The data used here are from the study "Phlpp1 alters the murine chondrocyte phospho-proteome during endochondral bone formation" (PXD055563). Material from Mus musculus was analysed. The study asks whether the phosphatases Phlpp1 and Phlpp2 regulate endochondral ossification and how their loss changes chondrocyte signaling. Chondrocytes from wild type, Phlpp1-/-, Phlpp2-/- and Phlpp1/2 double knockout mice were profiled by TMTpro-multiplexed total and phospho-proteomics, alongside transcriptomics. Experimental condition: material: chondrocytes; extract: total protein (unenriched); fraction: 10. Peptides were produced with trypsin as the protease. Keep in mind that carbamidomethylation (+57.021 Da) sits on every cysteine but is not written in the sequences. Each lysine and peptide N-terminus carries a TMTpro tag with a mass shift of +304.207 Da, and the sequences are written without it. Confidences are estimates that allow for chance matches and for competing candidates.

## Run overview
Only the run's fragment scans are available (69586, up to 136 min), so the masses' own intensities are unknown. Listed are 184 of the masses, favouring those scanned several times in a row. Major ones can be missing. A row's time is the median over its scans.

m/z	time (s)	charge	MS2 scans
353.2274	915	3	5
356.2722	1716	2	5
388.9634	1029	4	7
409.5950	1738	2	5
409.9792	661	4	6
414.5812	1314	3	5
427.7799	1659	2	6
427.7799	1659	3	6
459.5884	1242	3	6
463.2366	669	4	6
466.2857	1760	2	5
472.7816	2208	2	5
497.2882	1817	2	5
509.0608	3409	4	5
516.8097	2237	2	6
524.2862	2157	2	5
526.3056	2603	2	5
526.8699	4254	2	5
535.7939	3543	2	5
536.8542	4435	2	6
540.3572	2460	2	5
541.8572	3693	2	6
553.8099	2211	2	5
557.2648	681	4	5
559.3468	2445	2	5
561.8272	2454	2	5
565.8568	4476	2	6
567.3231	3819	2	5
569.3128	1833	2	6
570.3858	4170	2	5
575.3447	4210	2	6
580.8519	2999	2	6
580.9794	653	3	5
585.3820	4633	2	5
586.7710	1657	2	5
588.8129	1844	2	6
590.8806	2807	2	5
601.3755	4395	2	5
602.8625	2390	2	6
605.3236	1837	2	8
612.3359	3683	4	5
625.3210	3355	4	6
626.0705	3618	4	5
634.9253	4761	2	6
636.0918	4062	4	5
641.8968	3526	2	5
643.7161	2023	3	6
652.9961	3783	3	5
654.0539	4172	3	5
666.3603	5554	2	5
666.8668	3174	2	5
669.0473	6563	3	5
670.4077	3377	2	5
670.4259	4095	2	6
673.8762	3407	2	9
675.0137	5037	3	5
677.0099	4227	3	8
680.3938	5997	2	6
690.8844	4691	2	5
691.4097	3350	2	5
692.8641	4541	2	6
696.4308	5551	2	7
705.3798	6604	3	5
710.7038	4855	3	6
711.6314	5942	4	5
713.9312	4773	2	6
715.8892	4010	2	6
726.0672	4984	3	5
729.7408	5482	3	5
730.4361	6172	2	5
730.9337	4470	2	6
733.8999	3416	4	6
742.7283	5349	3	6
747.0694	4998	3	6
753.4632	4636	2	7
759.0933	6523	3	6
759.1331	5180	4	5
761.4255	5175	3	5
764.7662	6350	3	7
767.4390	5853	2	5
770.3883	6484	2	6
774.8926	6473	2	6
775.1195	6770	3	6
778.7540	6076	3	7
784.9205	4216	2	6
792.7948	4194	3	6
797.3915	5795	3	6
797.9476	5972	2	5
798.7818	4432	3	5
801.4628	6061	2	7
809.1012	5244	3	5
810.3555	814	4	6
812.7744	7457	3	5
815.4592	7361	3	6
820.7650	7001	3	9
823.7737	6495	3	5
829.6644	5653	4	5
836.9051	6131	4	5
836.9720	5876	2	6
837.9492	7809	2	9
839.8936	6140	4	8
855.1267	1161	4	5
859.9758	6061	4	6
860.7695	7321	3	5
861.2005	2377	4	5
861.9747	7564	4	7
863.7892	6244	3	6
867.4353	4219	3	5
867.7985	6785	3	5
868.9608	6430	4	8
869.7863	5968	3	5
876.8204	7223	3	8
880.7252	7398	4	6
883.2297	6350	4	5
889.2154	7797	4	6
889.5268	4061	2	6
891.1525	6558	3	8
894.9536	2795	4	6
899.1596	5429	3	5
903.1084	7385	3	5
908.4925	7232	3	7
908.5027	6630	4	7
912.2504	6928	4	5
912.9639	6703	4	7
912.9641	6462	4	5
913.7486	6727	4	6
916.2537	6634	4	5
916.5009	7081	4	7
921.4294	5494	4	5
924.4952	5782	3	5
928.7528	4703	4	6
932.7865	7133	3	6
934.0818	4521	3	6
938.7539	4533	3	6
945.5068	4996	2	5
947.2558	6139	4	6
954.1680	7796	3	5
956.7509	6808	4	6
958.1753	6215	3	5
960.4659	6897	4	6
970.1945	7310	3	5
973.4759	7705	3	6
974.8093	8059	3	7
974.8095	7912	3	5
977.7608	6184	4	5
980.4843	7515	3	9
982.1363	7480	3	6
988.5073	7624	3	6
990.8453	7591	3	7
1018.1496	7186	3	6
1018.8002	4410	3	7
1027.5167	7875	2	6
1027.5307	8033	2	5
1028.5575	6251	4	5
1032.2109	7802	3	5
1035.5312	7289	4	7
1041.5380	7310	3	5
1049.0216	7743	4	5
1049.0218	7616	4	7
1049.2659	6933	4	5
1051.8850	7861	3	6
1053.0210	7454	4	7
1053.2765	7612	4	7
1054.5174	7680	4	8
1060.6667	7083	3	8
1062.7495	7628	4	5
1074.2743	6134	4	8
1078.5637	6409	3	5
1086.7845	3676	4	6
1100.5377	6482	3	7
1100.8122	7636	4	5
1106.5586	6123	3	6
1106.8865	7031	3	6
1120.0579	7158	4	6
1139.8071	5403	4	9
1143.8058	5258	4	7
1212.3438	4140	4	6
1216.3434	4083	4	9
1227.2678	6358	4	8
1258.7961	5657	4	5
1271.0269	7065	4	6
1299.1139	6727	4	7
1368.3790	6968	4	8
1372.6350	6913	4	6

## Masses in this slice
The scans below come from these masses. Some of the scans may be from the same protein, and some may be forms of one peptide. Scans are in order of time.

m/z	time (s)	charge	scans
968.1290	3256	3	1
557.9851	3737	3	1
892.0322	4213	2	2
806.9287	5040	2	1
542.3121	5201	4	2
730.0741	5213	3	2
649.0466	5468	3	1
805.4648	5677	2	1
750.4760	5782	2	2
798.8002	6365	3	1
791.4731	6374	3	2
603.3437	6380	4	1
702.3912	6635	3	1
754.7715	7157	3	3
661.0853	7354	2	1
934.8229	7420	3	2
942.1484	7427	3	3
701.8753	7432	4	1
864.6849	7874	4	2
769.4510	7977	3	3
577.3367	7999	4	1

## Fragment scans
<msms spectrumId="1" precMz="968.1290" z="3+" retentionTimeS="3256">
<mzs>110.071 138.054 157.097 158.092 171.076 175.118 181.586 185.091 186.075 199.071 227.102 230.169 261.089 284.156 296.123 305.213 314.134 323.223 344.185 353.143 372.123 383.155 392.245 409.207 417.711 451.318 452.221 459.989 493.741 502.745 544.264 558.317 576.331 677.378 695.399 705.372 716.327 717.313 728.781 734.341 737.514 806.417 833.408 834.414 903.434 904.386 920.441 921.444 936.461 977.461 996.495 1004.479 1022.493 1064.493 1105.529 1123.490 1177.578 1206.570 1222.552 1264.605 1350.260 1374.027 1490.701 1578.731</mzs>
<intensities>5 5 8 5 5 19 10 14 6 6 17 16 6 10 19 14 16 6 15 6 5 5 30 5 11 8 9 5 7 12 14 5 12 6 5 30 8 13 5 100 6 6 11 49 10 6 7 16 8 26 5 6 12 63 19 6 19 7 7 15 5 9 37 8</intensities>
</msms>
Peak annotations: 157.097 [internal-PS-CO], 158.092 [y(1)-NH3], 175.118 [y(1)], 185.091 [internal-PS], 227.102 [internal-PE], 296.123 [internal-PSE-H2O], 305.213 [tag ion], 314.134 [internal-PSE], 392.245 [b(1)], 558.317 [b(3)-H2O], 576.331 [b(3)], 677.378 [a(4)], 705.372 [b(4)], 716.327 [y(8)-H2O], 717.313 [y(8)-NH3], 734.341 [y(8)], 806.417 [a(5)], 833.408 [y(9)], 834.414 [b(5)], 903.434 [b(6)-H2O], 920.441 [y(10)], 921.444 [b(6)], 977.461 [y(11)], 1004.479 [b(7)-H2O], 1022.493 [b(7)], 1064.493 [y(12)], 1105.529 [b(8)-H2O], 1177.578 [y(13)], 1206.570 [b(9)-H2O], 1264.605 [y(14)], 1490.701 [y(16)]
Best hit: SPSEESTTTTSPESISGSVPSSGSSGR - 99%

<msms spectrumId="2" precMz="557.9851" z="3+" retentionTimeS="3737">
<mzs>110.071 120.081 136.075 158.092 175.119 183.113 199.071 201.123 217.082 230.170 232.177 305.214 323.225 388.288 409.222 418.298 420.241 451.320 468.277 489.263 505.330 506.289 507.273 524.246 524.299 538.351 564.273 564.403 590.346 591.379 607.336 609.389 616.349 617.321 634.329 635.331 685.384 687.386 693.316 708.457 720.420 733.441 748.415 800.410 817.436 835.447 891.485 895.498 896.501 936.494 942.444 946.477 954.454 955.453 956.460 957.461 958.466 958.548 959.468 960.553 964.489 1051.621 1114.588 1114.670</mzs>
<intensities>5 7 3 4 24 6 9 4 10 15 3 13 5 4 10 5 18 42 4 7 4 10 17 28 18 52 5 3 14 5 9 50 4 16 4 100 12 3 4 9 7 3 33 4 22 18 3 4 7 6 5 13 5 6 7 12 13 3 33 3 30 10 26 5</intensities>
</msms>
Peak annotations: 183.113 [internal-LS-H2O], 199.071 [internal-SE-H2O], 201.123 [internal-LS], 217.082 [internal-SE], 305.214 [tag ion], 420.241 [b(1)], 451.320 [y(1)], 489.263 [b(2)-H2O], 507.273 [b(2)], 538.351 [y(2)], 591.379 [y(3)-H2O], 607.336 [a(3)], 609.389 [y(3)], 617.321 [b(3)-H2O], 635.331 [b(3)], 708.457 [y(4)], 720.420 [a(4)], 748.415 [b(4)], 817.436 [b(5)-H2O], 835.447 [b(5)], 936.494 [a(6)], 946.477 [b(6)-H2O], 964.489 [b(6)]
Best hit: DSQLSEVASK - 99%

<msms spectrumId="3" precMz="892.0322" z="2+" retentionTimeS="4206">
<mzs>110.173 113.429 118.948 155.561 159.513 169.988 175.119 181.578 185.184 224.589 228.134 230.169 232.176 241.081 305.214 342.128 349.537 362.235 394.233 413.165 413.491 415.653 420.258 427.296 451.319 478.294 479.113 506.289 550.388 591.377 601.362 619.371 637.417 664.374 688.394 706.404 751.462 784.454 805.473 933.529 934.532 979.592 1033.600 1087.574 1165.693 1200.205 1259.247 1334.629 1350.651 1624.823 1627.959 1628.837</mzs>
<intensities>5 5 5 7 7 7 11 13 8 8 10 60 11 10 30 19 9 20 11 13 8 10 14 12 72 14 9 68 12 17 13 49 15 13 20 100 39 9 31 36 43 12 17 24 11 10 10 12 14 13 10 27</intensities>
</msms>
Peak annotations: 228.134 [internal-VQ], 305.214 [tag ion], 362.235 [b(1)], 451.319 [y(1)], 478.294 [a(3)], 506.289 [b(3)], 550.388 [y(2)], 591.377 [a(4)], 601.362 [b(4)-H2O], 619.371 [b(4)], 637.417 [y(3)], 688.394 [b(5)-H2O], 706.404 [b(5)], 751.462 [y(4)], 805.473 [b(6)], 933.529 [b(7)]
Best hit: GGSISVQVNSVK - 99%

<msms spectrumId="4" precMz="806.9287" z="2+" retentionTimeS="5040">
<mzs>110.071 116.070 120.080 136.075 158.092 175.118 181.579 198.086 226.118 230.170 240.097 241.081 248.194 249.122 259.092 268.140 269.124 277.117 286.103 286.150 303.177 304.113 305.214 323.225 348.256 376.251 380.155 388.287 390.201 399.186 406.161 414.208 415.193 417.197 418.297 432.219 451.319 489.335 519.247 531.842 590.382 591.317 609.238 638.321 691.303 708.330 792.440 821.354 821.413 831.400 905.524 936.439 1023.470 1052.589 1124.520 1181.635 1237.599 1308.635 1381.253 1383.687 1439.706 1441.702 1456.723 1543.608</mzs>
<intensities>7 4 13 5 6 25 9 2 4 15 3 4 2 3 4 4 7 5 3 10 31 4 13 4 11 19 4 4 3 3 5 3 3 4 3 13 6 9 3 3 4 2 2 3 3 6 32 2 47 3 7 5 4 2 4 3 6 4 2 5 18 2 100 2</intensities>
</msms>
Peak annotations: 120.080 [imm(F)], 158.092 [y(1)-NH3], 175.118 [y(1)], 241.081 [internal-EE-H2O], 249.122 [internal-FE-CO], 259.092 [internal-EE], 277.117 [internal-FE], 286.103 [internal-TSD-H2O], 286.150 [y(2)-NH3], 303.177 [y(2)], 304.113 [internal-TSD], 305.214 [tag ion], 348.256 [a(1)], 376.251 [b(1)], 390.201 [internal-IFE], 406.161 [internal-FEE], 414.208 [y(3)-H2O], 415.193 [y(3)-NH3], 417.197 [internal-LTSD], 432.219 [y(3)], 489.335 [b(2)], 519.247 [internal-IFEE], 590.382 [b(3)], 691.303 [y(5)-NH3], 708.330 [y(5)], 792.440 [b(5)], 821.413 [y(6)], 905.524 [b(6)], 936.439 [y(7)], 1023.470 [y(8)], 1052.589 [b(7)], 1124.520 [y(9)], 1181.635 [b(8)], 1237.599 [y(10)]
Best hit: ALTSDIFEEQR - 99%

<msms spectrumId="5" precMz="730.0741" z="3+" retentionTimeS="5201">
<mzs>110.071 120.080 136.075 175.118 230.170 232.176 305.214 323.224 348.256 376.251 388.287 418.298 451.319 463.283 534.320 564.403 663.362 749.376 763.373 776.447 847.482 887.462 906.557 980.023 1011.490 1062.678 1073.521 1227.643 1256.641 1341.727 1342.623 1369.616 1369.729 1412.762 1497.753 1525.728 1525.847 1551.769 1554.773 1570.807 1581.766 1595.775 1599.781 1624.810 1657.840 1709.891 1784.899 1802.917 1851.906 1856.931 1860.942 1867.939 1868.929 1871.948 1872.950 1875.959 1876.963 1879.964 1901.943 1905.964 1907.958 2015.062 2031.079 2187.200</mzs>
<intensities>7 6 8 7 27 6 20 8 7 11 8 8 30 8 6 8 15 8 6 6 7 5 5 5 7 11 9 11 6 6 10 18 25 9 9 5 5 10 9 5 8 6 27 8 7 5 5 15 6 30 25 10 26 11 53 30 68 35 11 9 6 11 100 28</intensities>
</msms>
Peak annotations: 305.214 [tag ion], 348.256 [a(1)], 376.251 [b(1)], 451.319 [y(1)], 463.283 [b(2)], 534.320 [b(3)], 564.403 [y(2)], 663.362 [b(4)], 776.447 [b(5)], 847.482 [b(6)], 906.557 [y(5)], 1341.727 [y(9)], 1412.762 [y(10)], 1497.753 [a(12)], 1525.728 [b(12)], 1525.847 [y(11)], 1624.810 [b(13)]
Best hit: ASAELALGENNEVLK with a sodium ion in place of a proton (+21.982 Da); the site is not settled - 40%; or anything else - 60%

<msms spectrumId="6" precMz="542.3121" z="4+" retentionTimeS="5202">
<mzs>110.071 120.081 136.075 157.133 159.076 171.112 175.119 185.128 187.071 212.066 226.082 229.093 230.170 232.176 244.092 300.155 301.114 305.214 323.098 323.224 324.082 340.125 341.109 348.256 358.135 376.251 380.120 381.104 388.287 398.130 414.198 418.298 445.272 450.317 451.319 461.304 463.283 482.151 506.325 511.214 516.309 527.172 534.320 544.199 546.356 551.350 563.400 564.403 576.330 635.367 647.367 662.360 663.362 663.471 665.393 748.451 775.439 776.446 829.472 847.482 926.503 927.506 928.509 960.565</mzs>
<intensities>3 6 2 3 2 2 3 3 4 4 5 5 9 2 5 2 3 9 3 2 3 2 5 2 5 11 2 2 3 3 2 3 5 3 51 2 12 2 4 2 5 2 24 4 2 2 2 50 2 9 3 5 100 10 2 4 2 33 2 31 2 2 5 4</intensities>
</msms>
Peak annotations: 157.133 [internal-LA-CO], 159.076 [internal-SA], 171.112 [internal-LG], 185.128 [internal-LA], 187.071 [internal-GE], 226.082 [internal-EN-H2O], 229.093 [internal-NN], 244.092 [internal-EN], 300.155 [internal-LGE], 301.114 [internal-GEN], 305.214 [tag ion], 340.125 [internal-ENN-H2O], 348.256 [a(1)], 358.135 [internal-ENN], 376.251 [b(1)], 414.198 [internal-LGEN], 445.272 [b(2)-H2O], 451.319 [y(1)], 463.283 [b(2)], 506.325 [a(3)], 516.309 [b(3)-H2O], 534.320 [b(3)], 564.403 [y(2)], 635.367 [a(4)], 663.362 [b(4)], 663.471 [y(3)], 748.451 [a(5)], 776.446 [b(5)], 829.472 [b(6)-H2O], 847.482 [b(6)], 960.565 [b(7)]
Best hit: ASAELALGENNEVLK - 99%

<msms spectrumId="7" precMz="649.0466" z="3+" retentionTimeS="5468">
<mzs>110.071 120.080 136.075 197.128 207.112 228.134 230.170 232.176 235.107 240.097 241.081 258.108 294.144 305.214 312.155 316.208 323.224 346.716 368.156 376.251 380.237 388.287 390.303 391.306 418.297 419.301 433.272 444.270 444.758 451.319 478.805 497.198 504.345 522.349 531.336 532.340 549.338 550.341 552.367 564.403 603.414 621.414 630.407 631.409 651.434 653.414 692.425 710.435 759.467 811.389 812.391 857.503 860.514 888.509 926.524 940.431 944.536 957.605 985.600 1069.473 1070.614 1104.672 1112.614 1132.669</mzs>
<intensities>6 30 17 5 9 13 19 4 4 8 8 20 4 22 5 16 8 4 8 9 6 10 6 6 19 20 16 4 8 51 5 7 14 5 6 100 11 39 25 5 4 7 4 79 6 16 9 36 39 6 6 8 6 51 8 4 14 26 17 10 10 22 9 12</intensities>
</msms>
Peak annotations: 120.080 [imm(F)], 207.112 [internal-SF-CO], 228.134 [internal-VQ], 235.107 [internal-SF], 240.097 [internal-QE-H2O], 258.108 [internal-QE], 305.214 [tag ion], 346.716 [y(4)-H2O++], 376.251 [b(1)], 433.272 [b(2)], 451.319 [y(1)], 504.345 [a(3)], 532.340 [b(3)], 552.367 [y(2)], 603.414 [a(4)], 631.409 [b(4)], 653.414 [y(3)], 692.425 [y(4)-H2O], 710.435 [y(4)], 759.467 [b(5)], 857.503 [y(5)], 860.514 [a(6)], 888.509 [b(6)], 926.524 [y(6)-H2O], 944.536 [y(6)], 1070.614 [b(8)-H2O]
Best hit: AGVVQEISFGTTK - 99%

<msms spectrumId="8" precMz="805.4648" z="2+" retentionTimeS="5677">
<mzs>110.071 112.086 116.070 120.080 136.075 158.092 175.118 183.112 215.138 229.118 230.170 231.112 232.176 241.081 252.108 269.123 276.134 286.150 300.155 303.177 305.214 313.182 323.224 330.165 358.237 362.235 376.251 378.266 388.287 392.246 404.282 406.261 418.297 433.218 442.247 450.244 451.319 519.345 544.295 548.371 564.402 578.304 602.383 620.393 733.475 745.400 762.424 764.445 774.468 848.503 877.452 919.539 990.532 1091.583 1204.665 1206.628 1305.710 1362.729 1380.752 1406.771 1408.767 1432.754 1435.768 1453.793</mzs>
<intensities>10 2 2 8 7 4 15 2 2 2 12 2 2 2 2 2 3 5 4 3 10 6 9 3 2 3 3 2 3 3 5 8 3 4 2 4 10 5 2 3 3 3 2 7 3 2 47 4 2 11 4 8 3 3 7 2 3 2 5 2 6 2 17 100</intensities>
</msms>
Peak annotations: 112.086 [imm(R-NH3)], 120.080 [imm(F)], 158.092 [y(1)-NH3], 175.118 [y(1)], 286.150 [y(2)-NH3], 300.155 [internal-IDA], 303.177 [y(2)], 305.214 [tag ion], 330.165 [internal-TID], 378.266 [a(1)], 406.261 [b(1)], 433.218 [y(3)-NH3], 450.244 [y(3)], 519.345 [b(2)], 578.304 [y(4)], 602.383 [b(3)-H2O], 620.393 [b(3)], 733.475 [b(4)], 745.400 [y(6)-NH3], 762.424 [y(6)], 848.503 [b(5)], 877.452 [y(7)], 919.539 [b(6)], 990.532 [y(8)], 1091.583 [y(9)], 1204.665 [y(10)]
Best hit: TLTIDAIQFQR - 99%

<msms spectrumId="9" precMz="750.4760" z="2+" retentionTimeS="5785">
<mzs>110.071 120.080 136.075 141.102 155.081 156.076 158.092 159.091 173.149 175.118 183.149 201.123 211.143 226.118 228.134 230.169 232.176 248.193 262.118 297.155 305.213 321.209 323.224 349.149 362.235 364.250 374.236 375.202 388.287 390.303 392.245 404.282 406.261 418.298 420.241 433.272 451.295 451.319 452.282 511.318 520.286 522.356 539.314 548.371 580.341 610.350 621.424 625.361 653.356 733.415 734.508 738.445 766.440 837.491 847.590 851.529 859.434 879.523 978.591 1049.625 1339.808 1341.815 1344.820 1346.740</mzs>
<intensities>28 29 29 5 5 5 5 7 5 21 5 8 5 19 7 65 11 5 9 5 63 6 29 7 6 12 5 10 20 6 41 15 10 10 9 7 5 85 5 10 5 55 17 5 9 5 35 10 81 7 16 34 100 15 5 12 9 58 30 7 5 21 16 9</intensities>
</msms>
Peak annotations: 120.080 [imm(F)], 228.134 [internal-NL], 262.118 [internal-FN], 305.213 [tag ion], 364.250 [a(1)], 375.202 [internal-FNL], 392.245 [b(1)], 451.319 [y(1)], 511.318 [a(2)], 522.356 [y(2)], 539.314 [b(2)], 621.424 [y(3)], 625.361 [a(3)], 653.356 [b(3)], 734.508 [y(4)], 738.445 [a(4)], 766.440 [b(4)], 847.590 [y(5)], 851.529 [a(5)], 879.523 [b(5)], 978.591 [b(6)], 1049.625 [b(7)]
Best hit: SFNLIVAK - 99%

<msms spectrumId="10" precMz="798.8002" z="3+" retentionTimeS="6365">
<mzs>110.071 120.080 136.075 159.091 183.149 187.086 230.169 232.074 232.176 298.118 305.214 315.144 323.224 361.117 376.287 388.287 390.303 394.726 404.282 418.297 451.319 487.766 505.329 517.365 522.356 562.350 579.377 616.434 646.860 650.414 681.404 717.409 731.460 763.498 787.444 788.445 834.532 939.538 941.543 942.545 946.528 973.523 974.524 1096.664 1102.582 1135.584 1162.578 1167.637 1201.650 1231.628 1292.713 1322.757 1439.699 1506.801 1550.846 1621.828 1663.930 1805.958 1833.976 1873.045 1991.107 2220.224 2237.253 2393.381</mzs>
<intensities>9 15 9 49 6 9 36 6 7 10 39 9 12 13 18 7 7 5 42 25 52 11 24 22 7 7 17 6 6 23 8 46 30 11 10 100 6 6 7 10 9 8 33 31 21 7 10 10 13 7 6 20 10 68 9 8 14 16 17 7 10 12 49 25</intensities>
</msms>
Peak annotations: 305.214 [tag ion], 376.287 [a(1)], 404.282 [b(1)], 451.319 [y(1)], 505.329 [y(2)-NH3], 517.365 [b(2)], 522.356 [y(2)], 616.434 [b(3)], 731.460 [b(4)], 1322.757 [y(9)], 1550.846 [y(11)], 1663.930 [y(12)], 1873.045 [b(14)], 1991.107 [y(15)]
Best hit: VLVDINNPEPLIQTAK + a sodium ion in place of a proton (+21.982 Da) (site open) - 85%; or anything else - 15%

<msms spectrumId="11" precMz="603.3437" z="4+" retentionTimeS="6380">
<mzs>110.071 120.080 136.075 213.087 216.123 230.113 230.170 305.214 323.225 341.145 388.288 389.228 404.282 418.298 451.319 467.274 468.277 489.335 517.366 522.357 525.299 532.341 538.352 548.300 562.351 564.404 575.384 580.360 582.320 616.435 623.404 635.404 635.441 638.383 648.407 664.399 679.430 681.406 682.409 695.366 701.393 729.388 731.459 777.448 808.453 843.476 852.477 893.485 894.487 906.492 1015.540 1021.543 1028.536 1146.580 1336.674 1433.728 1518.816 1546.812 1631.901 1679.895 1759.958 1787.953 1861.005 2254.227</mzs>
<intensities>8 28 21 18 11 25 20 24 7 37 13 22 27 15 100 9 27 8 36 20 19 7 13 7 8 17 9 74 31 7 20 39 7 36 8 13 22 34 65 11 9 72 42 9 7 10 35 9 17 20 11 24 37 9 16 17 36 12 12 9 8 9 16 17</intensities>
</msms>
Relative to scan 10, this peptide measures about 15.97 Da heavier. Shared peaks include that scan's b(1), b(2), b(3), b(4), y(1) and y(2). Moved by the same mass: scan 10's y(12) to 1679.895.
Peak annotations: 305.214 [tag ion], 404.282 [b(1)], 451.319 [y(1)], 517.366 [b(2)], 522.357 [y(2)], 616.435 [b(3)], 623.404 [y(3)], 731.459 [b(4)], 1336.674 [b(9)], 1433.728 [b(10)], 1518.816 [a(11)], 1546.812 [b(11)], 1679.895 [y(12)], 1759.958 [a(13)], 1787.953 [b(13)]
Best hit: VLVDINNPEPLIQTAK + a calcium ion in place of two protons (+37.947 Da) (site open) - 90%

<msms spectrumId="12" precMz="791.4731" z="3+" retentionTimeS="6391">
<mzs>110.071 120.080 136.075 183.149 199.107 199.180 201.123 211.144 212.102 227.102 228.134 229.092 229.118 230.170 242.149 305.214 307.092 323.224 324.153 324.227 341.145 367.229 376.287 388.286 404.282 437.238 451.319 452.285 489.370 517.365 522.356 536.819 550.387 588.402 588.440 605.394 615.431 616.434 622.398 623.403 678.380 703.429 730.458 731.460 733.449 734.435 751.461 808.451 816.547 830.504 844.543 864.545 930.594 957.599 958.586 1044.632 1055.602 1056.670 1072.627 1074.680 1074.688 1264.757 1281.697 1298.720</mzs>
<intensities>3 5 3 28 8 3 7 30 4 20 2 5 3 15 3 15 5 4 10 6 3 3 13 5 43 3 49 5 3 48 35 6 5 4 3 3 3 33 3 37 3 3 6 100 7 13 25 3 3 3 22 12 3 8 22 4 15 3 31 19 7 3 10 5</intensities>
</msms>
Relative to scan 10, this peptide measures about 21.98 Da lighter. Recurring here: that scan's b(1), b(2), b(3), b(4), y(1) and y(2).
Peak annotations: 183.149 [internal-PL-CO], 199.107 [internal-PE-CO], 201.123 [internal-DI-CO], 211.144 [internal-PL], 212.102 [internal-NP], 227.102 [internal-PE], 228.134 [internal-IN], 229.092 [internal-NN], 229.118 [internal-DI], 242.149 [internal-IQ], 305.214 [tag ion], 324.153 [internal-PEP], 324.227 [internal-PLI], 341.145 [internal-NPE], 367.229 [y(4)-H2O++], 376.287 [a(1)], 404.282 [b(1)], 437.238 [internal-PEPL], 451.319 [y(1)], 452.285 [internal-PLIQ], 489.370 [a(2)], 517.365 [b(2)], 522.356 [y(2)], 588.440 [a(3)], 605.394 [y(3)-H2O], 616.434 [b(3)], 623.403 [y(3)], 678.380 [internal-PEPLIQ], 731.460 [b(4)], 733.449 [y(4)-H2O], 734.435 [y(4)-NH3], 751.461 [y(4)], 816.547 [a(5)], 844.543 [b(5)], 864.545 [y(5)], 930.594 [a(6)], 958.586 [b(6)], 1044.632 [a(7)], 1055.602 [b(7)-NH3], 1056.670 [y(7)-H2O], 1072.627 [b(7)], 1074.688 [y(7)], 1281.697 [b(9)-NH3], 1298.720 [b(9)]
Best hit: VLVDINNPEPLIQTAK - 99%

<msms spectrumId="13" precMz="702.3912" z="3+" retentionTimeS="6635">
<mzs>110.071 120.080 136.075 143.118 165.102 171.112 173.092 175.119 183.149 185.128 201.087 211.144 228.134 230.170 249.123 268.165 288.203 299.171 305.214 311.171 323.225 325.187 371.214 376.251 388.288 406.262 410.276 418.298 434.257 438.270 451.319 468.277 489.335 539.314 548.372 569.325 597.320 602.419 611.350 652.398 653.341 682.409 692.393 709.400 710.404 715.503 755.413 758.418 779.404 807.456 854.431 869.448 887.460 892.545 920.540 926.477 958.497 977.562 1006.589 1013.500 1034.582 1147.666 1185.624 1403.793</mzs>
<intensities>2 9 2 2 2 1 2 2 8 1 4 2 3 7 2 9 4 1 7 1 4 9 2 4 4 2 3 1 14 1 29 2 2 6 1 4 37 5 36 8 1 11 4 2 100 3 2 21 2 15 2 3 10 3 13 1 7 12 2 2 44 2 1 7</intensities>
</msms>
Peak annotations: 120.080 [imm(F)], 136.075 [imm(Y)], 143.118 [internal-IG-CO], 171.112 [internal-IG], 173.092 [internal-AE-CO], 183.149 [internal-LP-CO], 185.128 [internal-LA], 201.087 [internal-AE], 211.144 [internal-LP], 228.134 [internal-IGG], 268.165 [internal-PIG], 299.171 [internal-GGLA], 305.214 [tag ion], 325.187 [internal-PIGG], 406.262 [a(1)], 434.257 [b(1)], 438.270 [internal-PIGGL], 451.319 [y(1)], 569.325 [a(2)], 597.320 [b(2)], 611.350 [y(2)], 682.409 [a(3)], 692.393 [b(3)-H2O], 710.404 [b(3)], 758.418 [y(3)], 807.456 [b(4)], 869.448 [y(4)-H2O], 887.460 [y(4)], 892.545 [a(5)], 920.540 [b(5)], 958.497 [y(5)], 977.562 [b(6)], 1006.589 [a(7)], 1034.582 [b(7)], 1147.666 [b(8)], 1185.624 [y(8)]
Best hit: EYLPIGGLAEFCK - 99%

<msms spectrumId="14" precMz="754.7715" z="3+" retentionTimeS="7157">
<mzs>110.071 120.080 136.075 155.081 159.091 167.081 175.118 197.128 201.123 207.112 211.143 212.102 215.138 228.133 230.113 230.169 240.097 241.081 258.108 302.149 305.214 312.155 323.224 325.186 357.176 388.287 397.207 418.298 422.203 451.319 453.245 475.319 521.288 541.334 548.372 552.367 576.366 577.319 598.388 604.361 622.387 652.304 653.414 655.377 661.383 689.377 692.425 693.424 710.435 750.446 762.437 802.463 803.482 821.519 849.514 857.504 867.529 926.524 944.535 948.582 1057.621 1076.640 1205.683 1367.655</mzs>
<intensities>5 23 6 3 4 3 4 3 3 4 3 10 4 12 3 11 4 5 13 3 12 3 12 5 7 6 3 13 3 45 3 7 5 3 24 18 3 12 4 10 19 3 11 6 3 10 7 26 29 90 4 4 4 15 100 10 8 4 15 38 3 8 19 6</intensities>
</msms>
Relative to scan 7, this peptide measures about 317.17 Da heavier. Recurring here: that scan's y(1), y(2), y(3), y(4), y(5) and y(6). Moved by the same mass: that scan's b(1) to 693.424 (b(4) here), b(2) to 750.446 (b(5) here), b(3) to 849.514 (b(6) here), b(4) to 948.582 (b(7) here), b(5) to 1076.640 (b(8) here).
Peak annotations: 120.080 [imm(F)], 201.123 [internal-IS], 228.133 [internal-VQ], 230.113 [internal-QE-CO], 240.097 [internal-QE-H2O], 258.108 [internal-QE], 305.214 [tag ion], 357.176 [internal-VQE], 418.298 [b(1)], 451.319 [y(1)], 475.319 [b(2)], 552.367 [y(2)], 622.387 [b(3)], 653.414 [y(3)], 692.425 [y(4)-H2O], 693.424 [b(4)], 710.435 [y(4)], 750.446 [b(5)], 821.519 [a(6)], 849.514 [b(6)], 857.504 [y(5)], 926.524 [y(6)-H2O], 944.535 [y(6)], 948.582 [b(7)], 1057.621 [y(7)], 1076.640 [b(8)], 1205.683 [b(9)]
Best hit: LGFAGVVQEISFGTTK - 99%

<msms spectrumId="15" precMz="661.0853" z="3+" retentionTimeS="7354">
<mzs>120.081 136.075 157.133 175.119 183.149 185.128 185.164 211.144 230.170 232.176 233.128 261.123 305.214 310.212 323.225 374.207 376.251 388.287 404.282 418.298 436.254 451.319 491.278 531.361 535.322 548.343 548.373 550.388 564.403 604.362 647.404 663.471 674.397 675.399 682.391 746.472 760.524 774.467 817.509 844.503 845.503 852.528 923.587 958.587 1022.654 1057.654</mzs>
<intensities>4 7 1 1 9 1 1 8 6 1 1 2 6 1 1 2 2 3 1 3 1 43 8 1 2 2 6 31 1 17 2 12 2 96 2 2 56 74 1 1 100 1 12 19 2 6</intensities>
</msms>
Peak annotations: 136.075 [imm(Y)], 157.133 [internal-LA-CO], 183.149 [internal-PL-CO], 185.128 [internal-LA], 211.144 [internal-PL], 233.128 [internal-YP-CO], 261.123 [internal-YP], 305.214 [tag ion], 310.212 [internal-PLV], 374.207 [internal-YPL], 376.251 [b(1)], 451.319 [y(1)], 491.278 [b(2)], 550.388 [y(2)], 604.362 [b(3)], 647.404 [a(4)], 663.471 [y(3)], 675.399 [b(4)], 746.472 [a(5)], 760.524 [y(4)], 774.467 [b(5)], 817.509 [a(6)], 845.503 [b(6)], 923.587 [y(5)], 958.587 [b(7)], 1022.654 [y(6)], 1057.654 [b(8)]
Best hit: ADLAVAIVYPLVK selected as M+1 - 99%

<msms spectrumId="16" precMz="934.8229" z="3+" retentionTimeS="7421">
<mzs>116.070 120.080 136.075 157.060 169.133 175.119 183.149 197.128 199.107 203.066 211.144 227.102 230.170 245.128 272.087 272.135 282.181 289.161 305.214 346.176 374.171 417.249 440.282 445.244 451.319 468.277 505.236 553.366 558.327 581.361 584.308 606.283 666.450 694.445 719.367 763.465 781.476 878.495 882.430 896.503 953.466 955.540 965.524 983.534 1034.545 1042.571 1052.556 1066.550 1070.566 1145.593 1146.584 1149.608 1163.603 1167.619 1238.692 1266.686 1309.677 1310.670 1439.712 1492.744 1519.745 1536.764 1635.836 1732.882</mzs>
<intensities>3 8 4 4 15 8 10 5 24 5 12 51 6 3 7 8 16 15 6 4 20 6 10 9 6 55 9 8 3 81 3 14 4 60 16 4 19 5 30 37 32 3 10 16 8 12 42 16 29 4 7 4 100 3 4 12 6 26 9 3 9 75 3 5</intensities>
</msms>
Peak annotations: 120.080 [imm(F)], 136.075 [imm(Y)], 169.133 [internal-PV-CO], 175.119 [y(1)], 183.149 [internal-PL-CO], 197.128 [internal-PV], 199.107 [internal-PE-CO], 203.066 [internal-SD], 211.144 [internal-PL], 227.102 [internal-PE], 245.128 [internal-FP], 272.135 [y(2)-NH3], 282.181 [internal-PLA], 289.161 [y(2)], 305.214 [tag ion], 374.171 [internal-PEF], 440.282 [a(1)], 445.244 [internal-PLAY], 468.277 [b(1)], 505.236 [y(4)], 553.366 [a(2)], 558.327 [internal-PLAYL], 581.361 [b(2)], 584.308 [internal-PEFPL], 606.283 [y(5)], 666.450 [a(3)], 694.445 [b(3)], 719.367 [y(6)], 763.465 [b(4)-H2O], 781.476 [b(4)], 878.495 [b(5)-H2O], 882.430 [y(7)], 896.503 [b(5)], 953.466 [y(8)], 955.540 [a(6)], 965.524 [b(6)-H2O], 983.534 [b(6)], 1042.571 [a(7)], 1052.556 [b(7)-H2O], 1066.550 [y(9)], 1070.566 [b(7)], 1145.593 [y(10)-H2O], 1146.584 [y(10)-NH3], 1149.608 [b(8)-H2O], 1163.603 [y(10)], 1167.619 [b(8)], 1238.692 [a(9)], 1266.686 [b(9)], 1310.670 [y(11)], 1439.712 [y(12)], 1519.745 [y(13)-NH3], 1536.764 [y(13)], 1635.836 [y(14)], 1732.882 [y(15)]
Best hit: YILSDSSPVPEFPLAYLTSENR - 99%

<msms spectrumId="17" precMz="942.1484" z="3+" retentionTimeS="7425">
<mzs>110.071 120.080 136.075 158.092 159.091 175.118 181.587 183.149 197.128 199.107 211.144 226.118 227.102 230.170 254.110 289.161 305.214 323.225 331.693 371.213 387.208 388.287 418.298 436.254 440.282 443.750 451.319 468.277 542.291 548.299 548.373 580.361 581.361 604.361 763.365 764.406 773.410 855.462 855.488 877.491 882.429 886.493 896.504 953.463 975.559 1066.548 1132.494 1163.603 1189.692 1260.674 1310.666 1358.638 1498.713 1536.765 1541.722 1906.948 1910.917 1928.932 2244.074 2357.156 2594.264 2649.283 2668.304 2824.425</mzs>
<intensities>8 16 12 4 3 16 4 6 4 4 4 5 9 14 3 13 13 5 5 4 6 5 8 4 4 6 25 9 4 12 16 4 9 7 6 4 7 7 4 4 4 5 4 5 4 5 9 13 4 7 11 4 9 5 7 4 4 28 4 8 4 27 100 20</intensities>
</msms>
Against scan 16, this peptide measures about 21.98 Da heavier. Shared peaks include scan 16's y(1), y(2), y(7), y(8), y(9), y(10), y(11) and y(13).
Peak annotations: 120.080 [imm(F)], 136.075 [imm(Y)], 158.092 [y(1)-NH3], 175.118 [y(1)], 289.161 [y(2)], 305.214 [tag ion], 440.282 [a(1)], 468.277 [b(1)], 581.361 [b(2)], 882.429 [y(7)], 953.463 [y(8)], 1066.548 [y(9)], 1163.603 [y(10)], 1310.666 [y(11)], 1536.765 [y(13)], 1906.948 [y(17)], 2244.074 [y(20)], 2357.156 [y(21)], 2824.425 [p]
Best hit: YILSDSSPVPEFPLAYLTSENR with a sodium ion in place of a proton (+21.982 Da) (unlocalised) - 90%

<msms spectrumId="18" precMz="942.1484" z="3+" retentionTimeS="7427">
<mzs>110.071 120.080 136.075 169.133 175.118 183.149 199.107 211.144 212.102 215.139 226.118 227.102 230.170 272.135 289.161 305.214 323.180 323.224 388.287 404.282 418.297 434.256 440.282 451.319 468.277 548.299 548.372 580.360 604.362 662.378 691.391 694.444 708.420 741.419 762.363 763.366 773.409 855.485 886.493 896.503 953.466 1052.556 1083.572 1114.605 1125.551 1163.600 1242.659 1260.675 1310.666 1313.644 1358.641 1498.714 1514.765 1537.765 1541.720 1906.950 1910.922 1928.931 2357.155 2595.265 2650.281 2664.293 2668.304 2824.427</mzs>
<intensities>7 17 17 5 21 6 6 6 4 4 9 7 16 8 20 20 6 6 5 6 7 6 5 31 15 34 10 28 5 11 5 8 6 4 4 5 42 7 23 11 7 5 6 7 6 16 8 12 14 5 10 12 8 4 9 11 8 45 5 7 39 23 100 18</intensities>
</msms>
Peak annotations: 120.080 [imm(F)], 136.075 [imm(Y)], 175.118 [y(1)], 272.135 [y(2)-NH3], 289.161 [y(2)], 305.214 [tag ion], 440.282 [a(1)], 468.277 [b(1)], 694.444 [b(3)], 953.466 [y(8)], 1163.600 [y(10)], 1310.666 [y(11)], 1514.765 [b(11)], 1906.950 [y(17)], 2357.155 [y(21)], 2824.427 [p]
Best hit: YILSDSSPVPEFPLAYLTSENR with a sodium ion in place of a proton (+21.982 Da) (unlocalised) - 40%; or anything else - 60%

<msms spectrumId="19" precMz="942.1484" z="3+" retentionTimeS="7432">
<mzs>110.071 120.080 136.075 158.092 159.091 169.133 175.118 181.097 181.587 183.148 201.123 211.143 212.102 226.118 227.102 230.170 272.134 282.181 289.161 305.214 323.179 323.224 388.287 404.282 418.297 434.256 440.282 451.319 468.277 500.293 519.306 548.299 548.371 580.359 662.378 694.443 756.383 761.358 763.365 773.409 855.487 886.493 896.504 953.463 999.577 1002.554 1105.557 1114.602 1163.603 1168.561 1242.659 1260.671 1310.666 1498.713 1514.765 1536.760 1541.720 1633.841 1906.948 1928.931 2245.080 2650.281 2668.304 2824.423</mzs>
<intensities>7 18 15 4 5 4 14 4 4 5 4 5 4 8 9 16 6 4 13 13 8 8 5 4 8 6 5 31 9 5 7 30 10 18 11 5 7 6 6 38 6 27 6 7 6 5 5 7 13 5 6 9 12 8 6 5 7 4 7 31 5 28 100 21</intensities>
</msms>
Peak annotations: 120.080 [imm(F)], 136.075 [imm(Y)], 158.092 [y(1)-NH3], 175.118 [y(1)], 272.134 [y(2)-NH3], 282.181 [internal-PLA], 289.161 [y(2)], 305.214 [tag ion], 440.282 [a(1)], 468.277 [b(1)], 694.443 [b(3)], 896.504 [b(5)], 953.463 [y(8)], 1163.603 [y(10)], 1310.666 [y(11)], 1514.765 [b(11)], 1541.720 [y(13)-NH3], 1928.931 [y(17)], 2824.423 [p]
Best hit: YILSDSSPVPEFPLAYLTSENR with a sodium ion in place of a proton (+21.982 Da); the site is not settled - 40%; or anything else - 60%

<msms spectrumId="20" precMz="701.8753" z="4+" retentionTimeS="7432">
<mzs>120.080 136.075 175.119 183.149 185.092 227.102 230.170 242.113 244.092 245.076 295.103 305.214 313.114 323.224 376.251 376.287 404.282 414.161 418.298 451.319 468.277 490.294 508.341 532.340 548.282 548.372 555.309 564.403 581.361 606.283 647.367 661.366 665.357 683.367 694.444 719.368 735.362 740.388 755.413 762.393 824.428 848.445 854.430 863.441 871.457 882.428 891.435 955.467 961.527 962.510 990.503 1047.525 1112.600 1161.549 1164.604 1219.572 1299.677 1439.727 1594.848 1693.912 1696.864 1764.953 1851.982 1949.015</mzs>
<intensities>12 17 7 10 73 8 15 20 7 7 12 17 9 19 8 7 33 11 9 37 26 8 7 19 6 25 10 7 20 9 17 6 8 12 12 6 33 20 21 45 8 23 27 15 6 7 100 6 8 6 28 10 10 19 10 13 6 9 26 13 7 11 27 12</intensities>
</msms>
Peak annotations: 120.080 [imm(F)], 136.075 [imm(Y)], 175.119 [y(1)], 305.214 [tag ion], 468.277 [b(1)], 581.361 [b(2)], 606.283 [y(5)], 694.444 [b(3)], 719.368 [y(6)], 882.428 [y(7)], 1439.727 [y(12)]
Best hit: YILSDSSPVPEFPLAYLTSENR selected as M+2 - 80%; or anything else - 20%

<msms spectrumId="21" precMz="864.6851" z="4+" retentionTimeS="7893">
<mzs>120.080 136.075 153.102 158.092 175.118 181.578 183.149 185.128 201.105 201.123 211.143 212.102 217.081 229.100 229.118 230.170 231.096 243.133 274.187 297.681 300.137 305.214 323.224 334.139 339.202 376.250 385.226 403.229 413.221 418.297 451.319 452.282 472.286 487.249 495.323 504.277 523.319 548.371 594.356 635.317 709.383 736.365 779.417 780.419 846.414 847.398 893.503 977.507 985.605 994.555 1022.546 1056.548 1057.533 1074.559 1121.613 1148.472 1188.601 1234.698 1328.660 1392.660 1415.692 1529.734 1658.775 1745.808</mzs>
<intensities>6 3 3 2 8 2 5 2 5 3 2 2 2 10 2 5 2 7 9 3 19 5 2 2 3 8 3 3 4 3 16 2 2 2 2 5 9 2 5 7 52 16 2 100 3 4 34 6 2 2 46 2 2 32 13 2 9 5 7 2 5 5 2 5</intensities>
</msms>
Peak annotations: 120.080 [imm(F)], 158.092 [y(1)-NH3], 175.118 [y(1)], 183.149 [internal-IP-CO], 185.128 [internal-AL], 201.105 [internal-PM-CO], 201.123 [internal-LS], 211.143 [internal-IP], 212.102 [internal-NP], 217.081 [internal-SE], 229.100 [internal-PM], 229.118 [internal-EV], 231.096 [internal-TE], 243.133 [internal-LE], 274.187 [y(2)], 300.137 [internal-PMA], 305.214 [tag ion], 334.139 [internal-FAD], 339.202 [internal-PIQ], 376.250 [b(1)], 403.229 [y(3)], 413.221 [internal-IPMA], 487.249 [y(4)-NH3], 495.323 [a(2)], 504.277 [y(4)], 523.319 [b(2)], 594.356 [b(3)], 635.317 [y(5)], 709.383 [b(4)], 736.365 [y(6)], 780.419 [b(5)], 846.414 [y(7)-H2O], 847.398 [y(7)-NH3], 893.503 [b(6)], 977.507 [y(8)], 994.555 [a(7)], 1022.546 [b(7)], 1056.548 [y(9)-H2O], 1057.533 [y(9)-NH3], 1074.559 [y(9)], 1121.613 [b(8)], 1188.601 [y(10)], 1234.698 [b(9)], 1328.660 [y(12)-CH4SO], 1392.660 [y(12)], 1415.692 [y(13)-CH4SO], 1529.734 [y(14)-CH4SO], 1658.775 [y(15)-CH4SO], 1745.808 [y(16)-CH4SO]
Best hit: AFADALEVIPMALSENSGM[Oxidation]NPIQTMTEVR - 85%; or AFADALEVIPM[Oxidation]ALSENSGMNPIQTMTEVR - 15%

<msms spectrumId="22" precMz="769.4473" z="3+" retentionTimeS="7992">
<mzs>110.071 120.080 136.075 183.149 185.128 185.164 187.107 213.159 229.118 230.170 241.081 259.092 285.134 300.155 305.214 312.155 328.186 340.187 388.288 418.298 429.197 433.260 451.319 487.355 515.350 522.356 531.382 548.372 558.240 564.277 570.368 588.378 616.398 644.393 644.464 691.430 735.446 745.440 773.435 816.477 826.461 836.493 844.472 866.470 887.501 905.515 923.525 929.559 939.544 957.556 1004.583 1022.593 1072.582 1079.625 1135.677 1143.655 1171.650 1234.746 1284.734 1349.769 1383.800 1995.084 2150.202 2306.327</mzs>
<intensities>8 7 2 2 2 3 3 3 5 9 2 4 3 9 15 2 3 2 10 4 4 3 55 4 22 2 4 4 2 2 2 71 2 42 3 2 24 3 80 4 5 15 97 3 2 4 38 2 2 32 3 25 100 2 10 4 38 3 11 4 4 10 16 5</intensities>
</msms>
Peak annotations: 110.071 [imm(H)], 120.080 [imm(F)], 185.128 [internal-AL], 185.164 [internal-VI-CO], 187.107 [internal-VS], 213.159 [internal-VI], 229.118 [internal-LD], 241.081 [internal-EE-H2O], 259.092 [internal-EE], 285.134 [internal-FH], 300.155 [internal-ALD], 305.214 [tag ion], 328.186 [internal-LDV], 429.197 [internal-EALD], 451.319 [y(1)], 487.355 [a(2)], 515.350 [b(2)], 570.368 [y(2)-H2O], 588.378 [y(2)], 616.398 [a(3)], 644.393 [b(3)], 735.446 [y(3)], 745.440 [a(4)], 773.435 [b(4)], 816.477 [a(5)], 826.461 [b(5)-H2O], 836.493 [y(4)], 844.472 [b(5)], 905.515 [y(5)-H2O], 923.525 [y(5)], 929.559 [a(6)], 939.544 [b(6)-H2O], 957.556 [b(6)], 1004.583 [y(6)-H2O], 1022.593 [y(6)], 1072.582 [b(7)], 1135.677 [y(7)], 1143.655 [a(8)], 1171.650 [b(8)], 1234.746 [y(8)], 1284.734 [b(9)], 1349.769 [y(9)], 1383.800 [b(10)], 2306.327 [p]
Best hit: PLEEALDVIVSTFHK - 99%

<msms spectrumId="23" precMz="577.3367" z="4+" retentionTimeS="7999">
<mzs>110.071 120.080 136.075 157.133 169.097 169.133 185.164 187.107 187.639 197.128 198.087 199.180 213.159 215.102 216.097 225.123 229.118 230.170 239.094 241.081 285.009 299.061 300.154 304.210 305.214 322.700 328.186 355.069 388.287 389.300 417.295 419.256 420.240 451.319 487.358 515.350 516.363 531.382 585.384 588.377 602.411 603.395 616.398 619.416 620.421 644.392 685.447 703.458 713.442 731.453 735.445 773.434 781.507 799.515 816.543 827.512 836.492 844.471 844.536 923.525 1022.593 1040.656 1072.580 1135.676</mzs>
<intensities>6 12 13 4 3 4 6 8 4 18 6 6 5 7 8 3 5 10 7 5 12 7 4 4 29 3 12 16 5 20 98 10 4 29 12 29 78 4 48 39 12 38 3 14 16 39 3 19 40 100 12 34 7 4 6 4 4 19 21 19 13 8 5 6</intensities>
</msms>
The same neutral mass as scan 22, in a different charge state and at about the same time. Recurring here: that scan's b(7), y(1), y(2), y(3), y(4), y(5), y(6) and y(7).
Peak annotations: 110.071 [imm(H)], 120.080 [imm(F)], 300.154 [internal-ALD], 305.214 [tag ion], 328.186 [internal-LDV], 451.319 [y(1)], 487.358 [a(2)], 515.350 [b(2)], 588.377 [y(2)], 616.398 [a(3)], 644.392 [b(3)], 735.445 [y(3)], 773.434 [b(4)], 836.492 [y(4)], 844.471 [b(5)], 923.525 [y(5)], 1022.593 [y(6)], 1072.580 [b(7)], 1135.676 [y(7)]
Best hit: PLEEALDVIVSTFHK - 99%

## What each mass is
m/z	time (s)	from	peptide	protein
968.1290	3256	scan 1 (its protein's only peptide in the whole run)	SPSEESTTTTSPESISGSVPSSGSSGR	Rad23a (rests on one peptide)
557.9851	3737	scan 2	DSQLSEVASK	Nolc1
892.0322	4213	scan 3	GGSISVQVNSVK	Nolc1
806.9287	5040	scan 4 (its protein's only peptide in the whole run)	ALTSDIFEEQR	Nqo2 (rests on one peptide)
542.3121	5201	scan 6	ASAELALGENNEVLK	Got2
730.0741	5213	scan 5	ASAELALGENNEVLK + a sodium ion in place of a proton (+21.982 Da) (site open) (only a guess)	Got2, if the peptide is right
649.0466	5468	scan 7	AGVVQEISFGTTK	Cct5
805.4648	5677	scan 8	TLTIDAIQFQR	Cpt2
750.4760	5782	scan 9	SFNLIVAK	Cpt2
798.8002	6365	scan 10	VLVDINNPEPLIQTAK plus a sodium ion in place of a proton (+21.982 Da), site not determined	Cct5
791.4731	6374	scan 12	VLVDINNPEPLIQTAK	Cct5
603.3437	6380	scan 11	VLVDINNPEPLIQTAK plus a calcium ion in place of two protons (+37.947 Da), site not determined	Cct5
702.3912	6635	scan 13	EYLPIGGLAEFCK	Got2
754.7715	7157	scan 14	LGFAGVVQEISFGTTK	Cct5
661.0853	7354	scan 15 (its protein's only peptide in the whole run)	ADLAVAIVYPLVK selected as M+1	Tfip11 (rests on one peptide)
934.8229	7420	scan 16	YILSDSSPVPEFPLAYLTSENR	Cpt2
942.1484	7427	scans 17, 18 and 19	YILSDSSPVPEFPLAYLTSENR with a sodium ion in place of a proton (+21.982 Da); the site is not settled	Cpt2
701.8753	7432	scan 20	YILSDSSPVPEFPLAYLTSENR selected as M+2 (uncertain)	Cpt2, if the peptide is right
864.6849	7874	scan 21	AFADALEVIPMALSENSGM[Oxidation]NPIQTMTEVR (site uncertain)	Cct5
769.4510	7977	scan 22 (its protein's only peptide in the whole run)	PLEEALDVIVSTFHK	S100a4 (rests on one peptide)
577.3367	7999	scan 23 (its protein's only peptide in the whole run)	PLEEALDVIVSTFHK	S100a4 (rests on one peptide)

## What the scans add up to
- Scans 2 and 3: 2 peptides of Nucleolar and coiled-body phosphoprotein 1 (Nolc1, E9Q5C9). These scans cover residues 24-33 and 687-698 of its 702 residues.
- Scans 6 and 13: 2 peptides of Aspartate aminotransferase, mitochondrial (Got2, P05202). These scans cover residues 95-122 of its 430 residues. Scan 5 may belong here too.
- Scans 7, 10, 11, 12, 14 and 21: 4 peptides of T-complex protein 1 subunit epsilon (Cct5, P80316). These scans cover residues 155-170, 353-368 and 450-478 of its 541 residues.
- Scans 8, 9, 16 and 17: 3 peptides of Carnitine O-palmitoyltransferase 2, mitochondrial (Cpt2, P52825). These scans cover residues 275-296, 355-362 and 440-450 of its 658 residues. Scans 18, 19 and 20 may belong here too.